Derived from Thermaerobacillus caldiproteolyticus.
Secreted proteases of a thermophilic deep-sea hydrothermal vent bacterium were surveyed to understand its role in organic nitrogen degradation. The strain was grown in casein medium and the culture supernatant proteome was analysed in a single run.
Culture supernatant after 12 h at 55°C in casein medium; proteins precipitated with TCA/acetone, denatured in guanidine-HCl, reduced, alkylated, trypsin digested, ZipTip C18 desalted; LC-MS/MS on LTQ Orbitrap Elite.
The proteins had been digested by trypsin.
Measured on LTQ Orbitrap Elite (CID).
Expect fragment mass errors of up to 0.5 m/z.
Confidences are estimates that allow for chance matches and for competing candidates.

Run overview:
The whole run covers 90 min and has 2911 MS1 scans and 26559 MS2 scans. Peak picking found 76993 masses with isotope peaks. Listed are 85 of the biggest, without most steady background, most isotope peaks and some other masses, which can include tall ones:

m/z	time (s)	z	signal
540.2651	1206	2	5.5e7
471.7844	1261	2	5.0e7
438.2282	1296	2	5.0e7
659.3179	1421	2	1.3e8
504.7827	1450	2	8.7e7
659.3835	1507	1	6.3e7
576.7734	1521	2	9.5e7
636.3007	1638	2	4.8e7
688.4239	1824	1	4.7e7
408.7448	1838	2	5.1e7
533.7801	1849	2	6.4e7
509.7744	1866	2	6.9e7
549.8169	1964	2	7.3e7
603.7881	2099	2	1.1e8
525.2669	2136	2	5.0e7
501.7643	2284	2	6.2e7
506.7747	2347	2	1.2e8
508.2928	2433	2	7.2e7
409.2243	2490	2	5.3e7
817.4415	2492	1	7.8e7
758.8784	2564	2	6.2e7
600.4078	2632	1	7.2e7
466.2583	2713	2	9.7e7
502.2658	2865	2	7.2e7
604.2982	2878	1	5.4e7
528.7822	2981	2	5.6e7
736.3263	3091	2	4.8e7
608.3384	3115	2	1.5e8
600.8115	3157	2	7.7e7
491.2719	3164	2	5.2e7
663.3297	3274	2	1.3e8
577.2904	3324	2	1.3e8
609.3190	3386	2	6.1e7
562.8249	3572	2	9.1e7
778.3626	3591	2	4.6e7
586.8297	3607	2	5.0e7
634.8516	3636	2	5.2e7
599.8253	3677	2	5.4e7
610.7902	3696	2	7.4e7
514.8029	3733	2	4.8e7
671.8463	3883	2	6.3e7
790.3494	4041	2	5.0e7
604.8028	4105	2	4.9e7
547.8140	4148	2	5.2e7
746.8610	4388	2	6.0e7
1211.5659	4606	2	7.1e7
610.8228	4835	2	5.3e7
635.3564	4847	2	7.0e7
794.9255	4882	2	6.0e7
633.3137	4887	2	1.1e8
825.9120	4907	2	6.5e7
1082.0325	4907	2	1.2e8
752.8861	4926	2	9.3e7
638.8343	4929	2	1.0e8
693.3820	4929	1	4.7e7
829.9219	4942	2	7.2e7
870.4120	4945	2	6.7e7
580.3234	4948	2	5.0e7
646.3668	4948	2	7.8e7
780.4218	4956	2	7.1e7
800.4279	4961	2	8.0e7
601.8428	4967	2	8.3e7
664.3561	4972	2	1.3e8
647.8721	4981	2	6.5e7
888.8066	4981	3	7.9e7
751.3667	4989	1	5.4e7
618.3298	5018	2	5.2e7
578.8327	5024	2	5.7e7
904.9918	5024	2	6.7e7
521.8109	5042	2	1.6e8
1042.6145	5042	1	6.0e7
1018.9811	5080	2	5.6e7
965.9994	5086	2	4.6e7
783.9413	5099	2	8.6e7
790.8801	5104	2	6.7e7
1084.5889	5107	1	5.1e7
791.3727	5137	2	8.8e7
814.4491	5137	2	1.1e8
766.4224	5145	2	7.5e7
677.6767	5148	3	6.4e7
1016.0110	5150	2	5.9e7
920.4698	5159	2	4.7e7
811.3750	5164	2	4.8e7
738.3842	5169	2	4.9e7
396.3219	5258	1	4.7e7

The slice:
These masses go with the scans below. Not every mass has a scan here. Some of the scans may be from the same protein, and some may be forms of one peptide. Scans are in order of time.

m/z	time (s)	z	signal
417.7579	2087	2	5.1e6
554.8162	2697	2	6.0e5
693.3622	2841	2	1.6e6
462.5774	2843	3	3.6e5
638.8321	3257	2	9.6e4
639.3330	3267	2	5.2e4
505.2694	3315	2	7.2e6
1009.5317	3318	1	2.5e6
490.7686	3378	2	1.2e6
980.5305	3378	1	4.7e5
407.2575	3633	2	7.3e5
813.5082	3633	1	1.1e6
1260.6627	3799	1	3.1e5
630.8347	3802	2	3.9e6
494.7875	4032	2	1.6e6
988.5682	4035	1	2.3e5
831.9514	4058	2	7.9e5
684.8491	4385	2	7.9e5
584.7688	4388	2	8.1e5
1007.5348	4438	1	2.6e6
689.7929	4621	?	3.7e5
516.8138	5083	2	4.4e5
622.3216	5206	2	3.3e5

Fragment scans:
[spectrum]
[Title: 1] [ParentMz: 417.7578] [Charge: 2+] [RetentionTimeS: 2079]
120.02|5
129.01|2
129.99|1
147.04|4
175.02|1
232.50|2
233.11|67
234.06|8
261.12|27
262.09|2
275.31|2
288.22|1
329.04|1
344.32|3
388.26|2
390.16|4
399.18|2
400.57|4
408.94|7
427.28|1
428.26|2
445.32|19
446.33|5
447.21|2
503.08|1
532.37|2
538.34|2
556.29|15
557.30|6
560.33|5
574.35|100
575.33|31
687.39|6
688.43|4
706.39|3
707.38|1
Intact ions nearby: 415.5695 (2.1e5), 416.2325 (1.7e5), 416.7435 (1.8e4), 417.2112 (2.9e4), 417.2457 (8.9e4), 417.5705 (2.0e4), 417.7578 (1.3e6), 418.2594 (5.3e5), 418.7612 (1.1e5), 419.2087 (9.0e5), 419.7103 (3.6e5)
Possible sequences:
* FIGEKIK, probability 0.50
* FIEGKIK, probability 0.30
Peak assignments, taking the likeliest candidate: 147.04 y1 +K; 388.26 y3 +KI; 574.35 y5 +GE; 687.39 y6 +I; 344.32 y6++; 261.12 b2 +FI; 447.21 b4 +GE; 688.43 b6 +KI; 129.01 y1-H2O; 556.29 y5-H2O; 233.11 a2; 408.94 precursor-H2O++

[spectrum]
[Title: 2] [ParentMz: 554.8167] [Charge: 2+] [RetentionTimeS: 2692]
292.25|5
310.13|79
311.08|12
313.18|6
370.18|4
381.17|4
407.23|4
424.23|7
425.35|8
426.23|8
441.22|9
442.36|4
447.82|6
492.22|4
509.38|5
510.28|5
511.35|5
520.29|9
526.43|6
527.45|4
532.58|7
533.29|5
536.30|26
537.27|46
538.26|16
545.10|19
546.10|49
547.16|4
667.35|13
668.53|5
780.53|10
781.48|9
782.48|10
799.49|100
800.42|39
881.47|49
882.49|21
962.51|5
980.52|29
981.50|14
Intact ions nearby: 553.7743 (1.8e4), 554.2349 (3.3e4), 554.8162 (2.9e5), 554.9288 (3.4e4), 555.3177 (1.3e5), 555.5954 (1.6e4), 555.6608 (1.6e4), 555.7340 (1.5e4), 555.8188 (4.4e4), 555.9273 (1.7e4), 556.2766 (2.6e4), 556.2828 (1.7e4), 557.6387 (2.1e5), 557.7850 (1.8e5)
Possible sequences:
* KVTIIEDYK, probability 0.99
Peak assignments: 310.13 y2 +YK; 667.35 y5 +IED; 780.53 y6 +I; 881.47 y7 +T; 441.22 y7++; 980.52 y8 +V; 442.36 b4; 799.49 b7 +IED; 292.25 y2-H2O; 407.23 y3-H2O; 536.30 y4-H2O; 424.23 b4-H2O; 782.48 b7-NH3; 425.35 y3 or b4-NH3; 537.27 y4-NH3 or b5-H2O; 546.10 precursor-H2O++; 668.53 y5 13C; 800.42 b7 13C; 882.49 y7 13C; 981.50 y8 13C

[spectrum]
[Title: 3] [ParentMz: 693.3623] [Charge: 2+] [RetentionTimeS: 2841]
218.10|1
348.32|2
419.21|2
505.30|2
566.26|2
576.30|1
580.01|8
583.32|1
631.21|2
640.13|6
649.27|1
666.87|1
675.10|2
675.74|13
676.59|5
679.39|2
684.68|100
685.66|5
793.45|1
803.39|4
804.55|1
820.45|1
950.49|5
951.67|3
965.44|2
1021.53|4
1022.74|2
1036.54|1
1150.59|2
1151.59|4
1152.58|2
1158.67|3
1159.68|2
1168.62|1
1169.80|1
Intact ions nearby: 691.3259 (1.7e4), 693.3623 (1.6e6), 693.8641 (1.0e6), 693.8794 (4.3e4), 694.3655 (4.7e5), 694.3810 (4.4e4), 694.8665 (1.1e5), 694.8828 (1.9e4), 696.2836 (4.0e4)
Possible sequences:
* QVHAFLNATADKA, probability 0.99
Peak assignments: 218.10 y2 +KA; 505.30 y5 +TAD; 803.39 y8 +LNA; 950.49 y9 +F; 1021.53 y10 +A; 1158.67 y11 +H; 580.01 y11++; 583.32 b5; 1168.62 b11; 419.21 b4-NH3; 566.26 b5-NH3; 1150.59 b11-H2O; 1151.59 b11-NH3; 684.68 precursor-H2O++; 804.55 y8 13C; 951.67 y9 13C; 1152.58 b11-NH3 13C; 1159.68 y11 13C; 1169.80 b11 13C

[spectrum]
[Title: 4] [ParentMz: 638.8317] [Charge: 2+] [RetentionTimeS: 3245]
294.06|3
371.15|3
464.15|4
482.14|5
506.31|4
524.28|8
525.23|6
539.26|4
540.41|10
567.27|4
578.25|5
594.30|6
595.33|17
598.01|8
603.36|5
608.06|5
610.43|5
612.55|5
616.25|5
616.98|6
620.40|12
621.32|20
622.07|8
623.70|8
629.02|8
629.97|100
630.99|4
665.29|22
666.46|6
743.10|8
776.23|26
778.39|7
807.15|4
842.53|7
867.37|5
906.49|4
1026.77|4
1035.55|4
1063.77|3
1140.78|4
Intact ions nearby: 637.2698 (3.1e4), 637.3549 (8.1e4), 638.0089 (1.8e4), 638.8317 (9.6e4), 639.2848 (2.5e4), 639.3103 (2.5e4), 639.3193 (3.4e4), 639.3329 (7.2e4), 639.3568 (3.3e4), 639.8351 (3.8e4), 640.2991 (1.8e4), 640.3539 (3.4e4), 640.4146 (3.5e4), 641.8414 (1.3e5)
Possible sequences:
* QLEQLSNAVM(+15.99)K, probability 0.99
Peak assignments: 294.06 y2 +M(+15.99)K; 464.15 y4 +AV; 578.25 y5 +N; 665.29 y6 +S; 778.39 y7 +L; 906.49 y8 +Q; 1035.55 y9 +E; 371.15 b3 +QLE; 482.14 b4-NH3; 594.30 b5-H2O; 595.33 b5-NH3; 867.37 b8-NH3; 629.97 precursor-H2O++; 666.46 y6 13C

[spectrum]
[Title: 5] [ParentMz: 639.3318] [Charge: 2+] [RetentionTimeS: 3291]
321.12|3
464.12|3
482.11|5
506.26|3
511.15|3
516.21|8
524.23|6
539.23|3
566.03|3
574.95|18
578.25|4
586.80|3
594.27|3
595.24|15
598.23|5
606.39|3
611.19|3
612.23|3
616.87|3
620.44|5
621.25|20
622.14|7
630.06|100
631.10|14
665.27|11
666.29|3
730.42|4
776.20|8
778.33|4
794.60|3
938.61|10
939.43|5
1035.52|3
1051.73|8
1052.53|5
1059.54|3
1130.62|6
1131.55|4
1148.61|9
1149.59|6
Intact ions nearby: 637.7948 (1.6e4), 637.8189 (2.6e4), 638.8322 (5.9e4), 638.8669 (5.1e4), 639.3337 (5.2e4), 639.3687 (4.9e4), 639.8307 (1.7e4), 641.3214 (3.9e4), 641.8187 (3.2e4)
Possible sequences:
* QLEQLSNAVM(+15.99)K selected as M+1, probability 0.99
Peak assignments: 464.12 y4; 578.25 y5 +N; 665.27 y6 +S; 778.33 y7 +L; 1035.52 y9 +EQ; 1148.61 y10 +L; 574.95 y10++; 612.23 b5; 482.11 b4-NH3; 594.27 b5-H2O; 595.24 b5-NH3; 630.06 precursor-H2O++; 666.29 y6 13C; 1149.59 y10 13C

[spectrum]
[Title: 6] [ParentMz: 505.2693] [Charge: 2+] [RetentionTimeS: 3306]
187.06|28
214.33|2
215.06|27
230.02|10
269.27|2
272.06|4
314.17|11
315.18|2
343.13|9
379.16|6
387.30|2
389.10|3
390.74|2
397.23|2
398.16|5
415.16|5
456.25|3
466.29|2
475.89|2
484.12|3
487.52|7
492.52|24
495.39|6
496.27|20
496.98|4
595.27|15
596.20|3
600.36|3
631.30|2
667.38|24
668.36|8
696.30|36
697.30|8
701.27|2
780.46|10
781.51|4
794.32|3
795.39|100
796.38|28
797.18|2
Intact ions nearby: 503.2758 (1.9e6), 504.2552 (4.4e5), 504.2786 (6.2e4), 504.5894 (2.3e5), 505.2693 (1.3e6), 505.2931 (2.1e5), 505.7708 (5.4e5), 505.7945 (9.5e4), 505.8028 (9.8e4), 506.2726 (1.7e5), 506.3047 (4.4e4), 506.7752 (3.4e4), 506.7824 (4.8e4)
Possible sequences:
* TIVTSEFGR, probability 0.99
Peak assignments: 379.16 y3 +FGR; 595.27 y5 +SE; 696.30 y6 +T; 795.39 y7 +V; 314.17 b3 +TIV; 415.16 b4 +T; 631.30 b6 +SE; 397.23 b4-H2O; 187.06 a2; 215.06 b2 or y2-NH3; 496.27 precursor-H2O++; 596.20 y5 13C; 697.30 y6 13C; 796.38 y7 13C

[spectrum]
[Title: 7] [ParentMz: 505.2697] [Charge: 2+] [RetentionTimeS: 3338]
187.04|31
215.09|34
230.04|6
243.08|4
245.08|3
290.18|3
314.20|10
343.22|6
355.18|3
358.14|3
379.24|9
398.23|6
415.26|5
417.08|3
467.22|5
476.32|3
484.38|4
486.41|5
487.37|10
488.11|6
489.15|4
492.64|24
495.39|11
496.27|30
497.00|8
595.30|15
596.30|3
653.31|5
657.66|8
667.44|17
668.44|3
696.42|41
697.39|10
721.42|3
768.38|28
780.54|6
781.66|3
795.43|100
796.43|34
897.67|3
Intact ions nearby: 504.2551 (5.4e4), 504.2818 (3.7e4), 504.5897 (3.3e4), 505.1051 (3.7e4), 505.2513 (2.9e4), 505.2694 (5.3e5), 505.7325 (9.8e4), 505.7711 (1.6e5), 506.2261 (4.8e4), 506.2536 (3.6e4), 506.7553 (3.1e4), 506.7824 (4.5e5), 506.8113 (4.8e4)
Same precursor as scan 6. Shared peaks include that scan's b3, b4, y3, y5, y6 and y7.
Possible sequences:
* TIVTSEFGR, probability 0.98
Peak assignments: 379.24 y3 +FGR; 595.30 y5 +SE; 696.42 y6 +T; 795.43 y7 +V; 215.09 b2 +TI; 314.20 b3 +V; 415.26 b4 +T; 484.38 b5-H2O; 187.04 a2; 496.27 precursor-H2O++; 596.30 y5 13C; 697.39 y6 13C; 796.43 y7 13C

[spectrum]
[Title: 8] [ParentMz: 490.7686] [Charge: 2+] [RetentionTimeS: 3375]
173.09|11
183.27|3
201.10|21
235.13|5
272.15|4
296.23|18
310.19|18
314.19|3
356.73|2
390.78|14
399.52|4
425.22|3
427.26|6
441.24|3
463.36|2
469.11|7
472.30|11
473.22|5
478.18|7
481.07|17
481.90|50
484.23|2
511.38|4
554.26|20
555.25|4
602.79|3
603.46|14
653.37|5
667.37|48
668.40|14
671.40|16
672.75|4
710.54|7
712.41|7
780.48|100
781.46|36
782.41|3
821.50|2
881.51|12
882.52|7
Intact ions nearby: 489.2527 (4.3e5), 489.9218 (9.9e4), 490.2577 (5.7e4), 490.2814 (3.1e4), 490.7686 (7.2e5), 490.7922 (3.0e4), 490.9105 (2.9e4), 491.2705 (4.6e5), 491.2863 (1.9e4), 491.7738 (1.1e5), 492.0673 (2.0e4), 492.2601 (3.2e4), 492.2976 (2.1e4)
Against scan 2, this peptide measures about 128.10 Da lighter. The peaks in common include that scan's y2, y5, y6, y7 and y7++. Moved by the same mass: scan 2's b4 to 314.19 (b3 here), b7 to 671.40 (b6 here).
Possible sequences:
* VTIIEDYK, probability 0.99
Peak assignments: 310.19 y2 +YK; 425.22 y3 +D; 554.26 y4 +E; 667.37 y5 +I; 780.48 y6 +I; 390.78 y6++; 881.51 y7 +T; 441.24 y7++; 201.10 b2 +VT; 314.19 b3 +I; 427.26 b4 +I; 671.40 b6 +ED; 183.27 b2-H2O; 296.23 b3-H2O; 653.37 b6-H2O; 173.09 a2; 481.90 precursor-H2O++; 555.25 y4 13C; 668.40 y5 13C; 781.46 y6 13C; 882.52 y7 13C

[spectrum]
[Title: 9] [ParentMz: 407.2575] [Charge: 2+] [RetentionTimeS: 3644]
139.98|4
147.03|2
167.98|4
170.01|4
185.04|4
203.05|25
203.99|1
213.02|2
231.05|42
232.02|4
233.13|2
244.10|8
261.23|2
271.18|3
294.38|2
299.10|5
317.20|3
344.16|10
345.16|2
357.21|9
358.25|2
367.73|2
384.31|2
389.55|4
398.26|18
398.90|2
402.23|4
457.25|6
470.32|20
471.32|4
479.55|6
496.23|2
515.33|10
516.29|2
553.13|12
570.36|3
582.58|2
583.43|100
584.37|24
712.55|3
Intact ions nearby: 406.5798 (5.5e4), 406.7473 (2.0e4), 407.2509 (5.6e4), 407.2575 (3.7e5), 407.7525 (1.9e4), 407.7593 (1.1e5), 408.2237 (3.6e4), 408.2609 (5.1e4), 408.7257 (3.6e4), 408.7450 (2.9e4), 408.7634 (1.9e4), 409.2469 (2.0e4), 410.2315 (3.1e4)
Possible sequences:
* TEIILPK, probability 0.99
Peak assignments: 147.03 y1 +K; 244.10 y2 +P; 357.21 y3 +L; 470.32 y4 +I; 583.43 y5 +I; 712.55 y6 +E; 231.05 b2 +TE; 344.16 b3 +I; 457.25 b4 +I; 570.36 b5 +L; 203.05 a2; 398.26 precursor-H2O++; 358.25 y3 13C; 471.32 y4 13C; 584.37 y5 13C

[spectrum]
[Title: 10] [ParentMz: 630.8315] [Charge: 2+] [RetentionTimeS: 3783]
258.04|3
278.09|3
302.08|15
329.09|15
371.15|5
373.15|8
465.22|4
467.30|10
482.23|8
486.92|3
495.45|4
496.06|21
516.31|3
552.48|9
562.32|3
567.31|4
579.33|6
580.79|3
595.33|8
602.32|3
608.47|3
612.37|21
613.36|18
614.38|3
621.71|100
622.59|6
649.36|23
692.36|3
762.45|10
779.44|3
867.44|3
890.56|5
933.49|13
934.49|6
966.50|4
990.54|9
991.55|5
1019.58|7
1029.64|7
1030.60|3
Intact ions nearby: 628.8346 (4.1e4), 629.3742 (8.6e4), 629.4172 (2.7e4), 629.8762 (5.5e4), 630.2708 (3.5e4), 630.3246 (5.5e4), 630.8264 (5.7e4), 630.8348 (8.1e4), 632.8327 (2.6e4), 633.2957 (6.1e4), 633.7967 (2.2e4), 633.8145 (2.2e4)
Against scan 4, the neutral mass is about 16.00 Da lighter. Shared peaks include scan 4's b3. Moved by the same mass: that scan's y2 to 278.09, y5 to 562.32, y6 to 649.36, y7 to 762.45, y8 to 890.56.
Possible sequences:
* QLEQLSNAVMK, probability 0.99
Peak assignments: 278.09 y2 +MK; 562.32 y5 +NAV; 649.36 y6 +S; 762.45 y7 +L; 890.56 y8 +Q; 1019.58 y9 +E; 371.15 b3 +QLE; 612.37 b5 +QL; 482.23 b4-NH3; 595.33 b5-NH3; 867.44 b8-NH3; 966.50 b9-NH3; 621.71 precursor-H2O++

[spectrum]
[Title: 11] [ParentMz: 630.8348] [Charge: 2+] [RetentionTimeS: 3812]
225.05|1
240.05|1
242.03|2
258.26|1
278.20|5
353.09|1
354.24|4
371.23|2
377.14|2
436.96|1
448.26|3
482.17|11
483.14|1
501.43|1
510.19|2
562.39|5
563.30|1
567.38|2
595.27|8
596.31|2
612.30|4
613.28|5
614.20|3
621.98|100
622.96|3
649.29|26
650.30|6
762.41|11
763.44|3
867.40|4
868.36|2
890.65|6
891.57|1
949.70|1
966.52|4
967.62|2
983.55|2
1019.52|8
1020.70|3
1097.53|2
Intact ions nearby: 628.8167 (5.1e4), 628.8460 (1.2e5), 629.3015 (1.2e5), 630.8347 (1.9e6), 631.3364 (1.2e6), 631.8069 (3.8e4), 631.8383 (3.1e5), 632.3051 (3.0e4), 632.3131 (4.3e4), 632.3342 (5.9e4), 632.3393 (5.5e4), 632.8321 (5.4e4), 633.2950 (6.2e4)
The same precursor as scan 10 and at about the same time. The peaks in common include scan 10's b3, b5, y2, y5, y6, y7 and y9.
Possible sequences:
* QLEQLSNAVMK, probability 0.99
Peak assignments: 278.20 y2 +MK; 377.14 y3 +V; 448.26 y4 +A; 562.39 y5 +N; 649.29 y6 +S; 762.41 y7 +L; 1019.52 y9 +EQ; 242.03 b2 +QL; 371.23 b3 +E; 612.30 b5 +QL; 983.55 b9; 354.24 b3-NH3; 482.17 b4-NH3; 595.27 b5-NH3; 867.40 b8-NH3; 966.52 b9-NH3; 1097.53 b10-NH3; 621.98 precursor-H2O++; 483.14 b4-NH3 13C; 563.30 y5 13C; 596.31 b5-NH3 13C; 650.30 y6 13C; 763.44 y7 13C; 868.36 b8-NH3 13C; 967.62 b9-NH3 13C; 1020.70 y9 13C

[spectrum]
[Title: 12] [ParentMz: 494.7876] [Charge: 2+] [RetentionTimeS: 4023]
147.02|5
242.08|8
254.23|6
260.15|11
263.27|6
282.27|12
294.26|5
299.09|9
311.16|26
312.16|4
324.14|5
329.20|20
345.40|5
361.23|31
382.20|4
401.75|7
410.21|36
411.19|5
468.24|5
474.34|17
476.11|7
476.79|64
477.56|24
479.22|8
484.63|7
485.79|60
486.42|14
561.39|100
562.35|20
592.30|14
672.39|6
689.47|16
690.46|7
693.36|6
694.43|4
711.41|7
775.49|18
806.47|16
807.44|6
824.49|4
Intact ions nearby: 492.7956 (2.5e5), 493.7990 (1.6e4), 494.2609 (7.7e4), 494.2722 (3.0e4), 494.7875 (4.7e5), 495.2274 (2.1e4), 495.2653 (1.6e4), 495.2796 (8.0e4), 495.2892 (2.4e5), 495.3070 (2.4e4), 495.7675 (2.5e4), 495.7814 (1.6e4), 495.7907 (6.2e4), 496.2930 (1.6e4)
Possible sequences:
* EGLQSLTLK, probability 0.99
Peak assignments: 147.02 y1 +K; 260.15 y2 +L; 361.23 y3 +T; 474.34 y4 +L; 561.39 y5 +S; 689.47 y6 +Q; 345.40 y6++; 401.75 y7++ +L; 672.39 y6-NH3; 282.27 b3-H2O; 410.21 b4-H2O; 711.41 b7-H2O; 824.49 b8-H2O; 485.79 precursor-H2O++; 562.35 y5 13C; 690.46 y6 13C

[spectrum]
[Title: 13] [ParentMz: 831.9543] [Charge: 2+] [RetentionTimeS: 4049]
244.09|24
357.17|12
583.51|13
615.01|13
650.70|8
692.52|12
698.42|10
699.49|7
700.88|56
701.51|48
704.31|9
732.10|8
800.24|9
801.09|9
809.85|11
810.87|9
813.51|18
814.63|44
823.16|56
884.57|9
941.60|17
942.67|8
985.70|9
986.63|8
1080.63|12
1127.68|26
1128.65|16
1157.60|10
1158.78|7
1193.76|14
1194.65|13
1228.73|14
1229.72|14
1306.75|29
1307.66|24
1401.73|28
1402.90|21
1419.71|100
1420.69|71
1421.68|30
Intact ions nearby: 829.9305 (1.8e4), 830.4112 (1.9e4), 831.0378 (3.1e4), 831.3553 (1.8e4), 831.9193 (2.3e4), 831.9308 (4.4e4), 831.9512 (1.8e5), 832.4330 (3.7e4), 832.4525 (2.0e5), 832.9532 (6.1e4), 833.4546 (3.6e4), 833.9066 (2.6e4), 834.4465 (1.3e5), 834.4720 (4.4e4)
Against scan 9, this peptide measures about 849.39 Da heavier. The peaks in common include that scan's y2, y3 and y5. Shifted by that mass: scan 9's b2 to 1080.63 (b10 here), b3 to 1193.76 (b11 here), b4 to 1306.75 (b12 here), b5 to 1419.71 (b13 here).
Possible sequences:
* FDTATGEKTEIILPK, probability 0.99
Peak assignments: 244.09 y2 +PK; 357.17 y3 +L; 583.51 y5 +II; 813.51 y7 +TE; 941.60 y8 +K; 1127.68 y10 +GE; 1228.73 y11 +T; 615.01 y11++; 650.70 y12++ +A; 700.88 y13++ +T; 1080.63 b10; 1193.76 b11 +I; 1306.75 b12 +I; 1419.71 b13 +L; 704.31 b7-H2O; 1401.73 b13-H2O; 823.16 precursor-H2O++; 942.67 y8 13C; 1128.65 y10 13C; 1194.65 b11 13C; 1307.66 b12 13C; 1402.90 b13-H2O 13C; 1420.69 b13 13C

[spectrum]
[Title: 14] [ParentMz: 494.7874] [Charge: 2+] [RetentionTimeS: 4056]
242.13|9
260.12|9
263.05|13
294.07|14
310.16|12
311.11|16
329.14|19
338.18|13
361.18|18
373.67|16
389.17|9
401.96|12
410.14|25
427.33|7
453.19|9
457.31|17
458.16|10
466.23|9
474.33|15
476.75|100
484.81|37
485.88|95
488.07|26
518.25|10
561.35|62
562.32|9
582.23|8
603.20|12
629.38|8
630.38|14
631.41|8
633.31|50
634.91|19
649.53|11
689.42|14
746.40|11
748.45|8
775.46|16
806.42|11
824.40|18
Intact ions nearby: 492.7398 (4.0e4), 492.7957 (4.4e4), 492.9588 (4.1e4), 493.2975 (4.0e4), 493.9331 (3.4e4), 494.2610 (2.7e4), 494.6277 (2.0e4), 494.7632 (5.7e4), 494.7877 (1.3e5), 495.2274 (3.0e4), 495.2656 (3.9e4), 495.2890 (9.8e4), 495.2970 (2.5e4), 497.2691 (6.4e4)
The same precursor as scan 12. Recurring here: scan 12's y2, y3, y4, y5, y6 and y7++.
Possible sequences:
* EGLQSLTLK, probability 0.99
Peak assignments: 260.12 y2 +LK; 361.18 y3 +T; 474.33 y4 +L; 561.35 y5 +S; 689.42 y6 +Q; 401.96 y7++ +L; 242.13 y2-H2O; 457.31 y4-NH3; 410.14 b4-H2O; 824.40 b8-H2O; 485.88 precursor-H2O++; 562.32 y5 13C

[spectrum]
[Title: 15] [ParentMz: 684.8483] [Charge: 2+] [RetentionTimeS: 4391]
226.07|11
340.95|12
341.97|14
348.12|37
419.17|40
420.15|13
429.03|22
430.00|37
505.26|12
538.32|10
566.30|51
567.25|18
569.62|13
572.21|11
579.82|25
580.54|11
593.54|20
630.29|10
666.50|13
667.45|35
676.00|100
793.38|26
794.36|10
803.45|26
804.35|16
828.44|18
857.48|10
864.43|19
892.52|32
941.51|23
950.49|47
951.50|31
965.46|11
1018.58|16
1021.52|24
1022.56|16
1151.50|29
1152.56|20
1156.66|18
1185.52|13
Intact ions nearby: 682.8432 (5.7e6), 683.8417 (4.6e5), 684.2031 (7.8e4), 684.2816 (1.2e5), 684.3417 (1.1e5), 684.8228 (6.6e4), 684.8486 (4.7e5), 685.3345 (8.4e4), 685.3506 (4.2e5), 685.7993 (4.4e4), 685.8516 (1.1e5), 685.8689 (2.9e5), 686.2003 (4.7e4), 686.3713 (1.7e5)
Relative to scan 3, the neutral mass is about 17.03 Da lighter. Shared peaks include scan 3's y5, y8, y9, y10 and y11++. Moved by the same mass: scan 3's b5 to 566.30, b11 to 1151.50.
Possible sequences:
* (-17.03)-QVHAFLNATADKA, probability 0.99
Peak assignments: 505.26 y5; 803.45 y8 +LNA; 950.49 y9 +F; 1021.52 y10 +A; 579.82 y11++ +H; 348.12 b3 +(-17.03)-QVH; 419.17 b4 +A; 566.30 b5 +F; 793.38 b7 +LN; 864.43 b8 +A; 965.46 b9 +T; 1151.50 b11 +AD; 1018.58 b10-H2O; 538.32 a5; 676.00 precursor-H2O++; 420.15 b4 13C; 567.25 b5 13C; 794.36 b7 13C; 804.35 y8 13C; 951.50 y9 13C; 1022.56 y10 13C; 1152.56 b11 13C

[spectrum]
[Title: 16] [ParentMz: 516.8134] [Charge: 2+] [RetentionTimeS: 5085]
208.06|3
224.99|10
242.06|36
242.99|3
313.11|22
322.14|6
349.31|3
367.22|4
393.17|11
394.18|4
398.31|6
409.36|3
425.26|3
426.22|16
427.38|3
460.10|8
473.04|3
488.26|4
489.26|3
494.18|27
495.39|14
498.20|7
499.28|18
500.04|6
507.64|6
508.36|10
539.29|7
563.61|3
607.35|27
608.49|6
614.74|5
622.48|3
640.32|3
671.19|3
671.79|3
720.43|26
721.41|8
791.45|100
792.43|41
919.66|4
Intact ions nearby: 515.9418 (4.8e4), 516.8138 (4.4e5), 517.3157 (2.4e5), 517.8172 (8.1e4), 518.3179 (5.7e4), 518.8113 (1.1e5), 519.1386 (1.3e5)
Possible sequences:
* IQALLTAFR, probability 0.99
Peak assignments: 322.14 y2 +FR; 393.17 y3 +A; 494.18 y4 +T; 607.35 y5 +L; 720.43 y6 +L; 791.45 y7 +A; 242.06 b2 +IQ; 313.11 b3 +A; 426.22 b4 +L; 539.29 b5 +L; 640.32 b6 +T; 224.99 b2-NH3; 622.48 b6-H2O; 398.31 a4; 394.18 y3 13C; 427.38 b4 13C; 608.49 y5 13C; 721.41 y6 13C; 792.43 y7 13C

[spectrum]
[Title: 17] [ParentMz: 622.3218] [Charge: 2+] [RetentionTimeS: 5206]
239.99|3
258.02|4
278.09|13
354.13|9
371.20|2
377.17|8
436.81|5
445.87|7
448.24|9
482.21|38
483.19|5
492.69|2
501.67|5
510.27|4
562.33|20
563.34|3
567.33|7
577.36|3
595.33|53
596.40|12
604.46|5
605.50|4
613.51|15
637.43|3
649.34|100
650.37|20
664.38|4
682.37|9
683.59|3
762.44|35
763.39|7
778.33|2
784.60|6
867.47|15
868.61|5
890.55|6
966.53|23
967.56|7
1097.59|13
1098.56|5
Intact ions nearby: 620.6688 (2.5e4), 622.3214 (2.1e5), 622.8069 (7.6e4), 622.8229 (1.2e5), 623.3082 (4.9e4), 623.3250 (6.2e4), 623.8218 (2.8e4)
Compared with scan 10, the neutral mass is about 17.02 Da lighter. Recurring here: scan 10's y2, y5, y6, y7 and y8. Shifted by that mass: scan 10's b3 to 354.13, b5 to 595.33.
Possible sequences:
* (-17.03)-QLEQLSNAVMK, probability 0.99
Peak assignments: 278.09 y2 +MK; 377.17 y3 +V; 448.24 y4 +A; 562.33 y5 +N; 649.34 y6 +S; 762.44 y7 +L; 890.55 y8 +Q; 445.87 y8++; 510.27 y9++ +E; 354.13 b3 +(-17.03)-QLE; 482.21 b4 +Q; 595.33 b5 +L; 682.37 b6 +S; 867.47 b8 +NA; 966.53 b9 +V; 1097.59 b10 +M; 577.36 b5-H2O; 664.38 b6-H2O; 778.33 b7-H2O; 613.51 precursor-H2O++; 483.19 b4 13C; 563.34 y5 13C; 596.40 b5 13C; 650.37 y6 13C; 763.39 y7 13C; 868.61 b8 13C; 967.56 b9 13C; 1098.56 b10 13C

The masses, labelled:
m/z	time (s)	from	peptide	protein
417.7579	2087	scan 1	FIGEKIK (only a guess)	Phosphoglucomutase (A0A7W0BZR6), if the peptide is right
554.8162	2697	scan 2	KVTIIEDYK	Phosphoglucomutase (A0A7W0BZR6)
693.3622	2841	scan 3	QVHAFLNATADKA	Phosphoglucomutase (A0A7W0BZR6)
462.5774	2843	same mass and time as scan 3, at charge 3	QVHAFLNATADKA	Phosphoglucomutase (A0A7W0BZR6)
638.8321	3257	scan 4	QLEQLSNAVM(+15.99)K	Phosphoglucomutase (A0A7W0BZR6)
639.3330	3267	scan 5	QLEQLSNAVM(+15.99)K selected as M+1	Phosphoglucomutase (A0A7W0BZR6)
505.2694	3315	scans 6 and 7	TIVTSEFGR	Phosphoglucomutase (A0A7W0BZR6)
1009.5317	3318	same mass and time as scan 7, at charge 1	TIVTSEFGR	Phosphoglucomutase (A0A7W0BZR6)
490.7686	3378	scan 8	VTIIEDYK	Phosphoglucomutase (A0A7W0BZR6)
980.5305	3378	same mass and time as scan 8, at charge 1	VTIIEDYK	Phosphoglucomutase (A0A7W0BZR6)
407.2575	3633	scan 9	TEIILPK	Phosphoglucomutase (A0A7W0BZR6)
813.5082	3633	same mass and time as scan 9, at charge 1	TEIILPK	Phosphoglucomutase (A0A7W0BZR6)
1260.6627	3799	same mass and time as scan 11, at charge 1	QLEQLSNAVMK	Phosphoglucomutase (A0A7W0BZR6)
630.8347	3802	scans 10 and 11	QLEQLSNAVMK	Phosphoglucomutase (A0A7W0BZR6)
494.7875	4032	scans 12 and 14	EGLQSLTLK	Phosphoglucomutase (A0A7W0BZR6)
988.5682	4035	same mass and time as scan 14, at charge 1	EGLQSLTLK	Phosphoglucomutase (A0A7W0BZR6)
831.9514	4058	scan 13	FDTATGEKTEIILPK	Phosphoglucomutase (A0A7W0BZR6)
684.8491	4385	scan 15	(-17.03)-QVHAFLNATADKA	Phosphoglucomutase (A0A7W0BZR6)
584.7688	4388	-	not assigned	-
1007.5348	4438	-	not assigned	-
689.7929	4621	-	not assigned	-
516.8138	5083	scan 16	IQALLTAFR	Phosphoglucomutase (A0A7W0BZR6)
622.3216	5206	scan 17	(-17.03)-QLEQLSNAVMK	Phosphoglucomutase (A0A7W0BZR6)

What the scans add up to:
- Scans 2, 3, 4, 5, 6, 7, 8, 9, 10, 11, 12, 13, 14, 15, 16 and 17: 9 peptides of Phosphoglucomutase (HNR31_001492, A0A7W0BZR6, Thermaerobacillus caldiproteolyticus). These scans cover residues 355-363, 456-464, 472-480, 491-499, 504-518 and 560-583 of its 583 residues. Scan 1 may belong here too.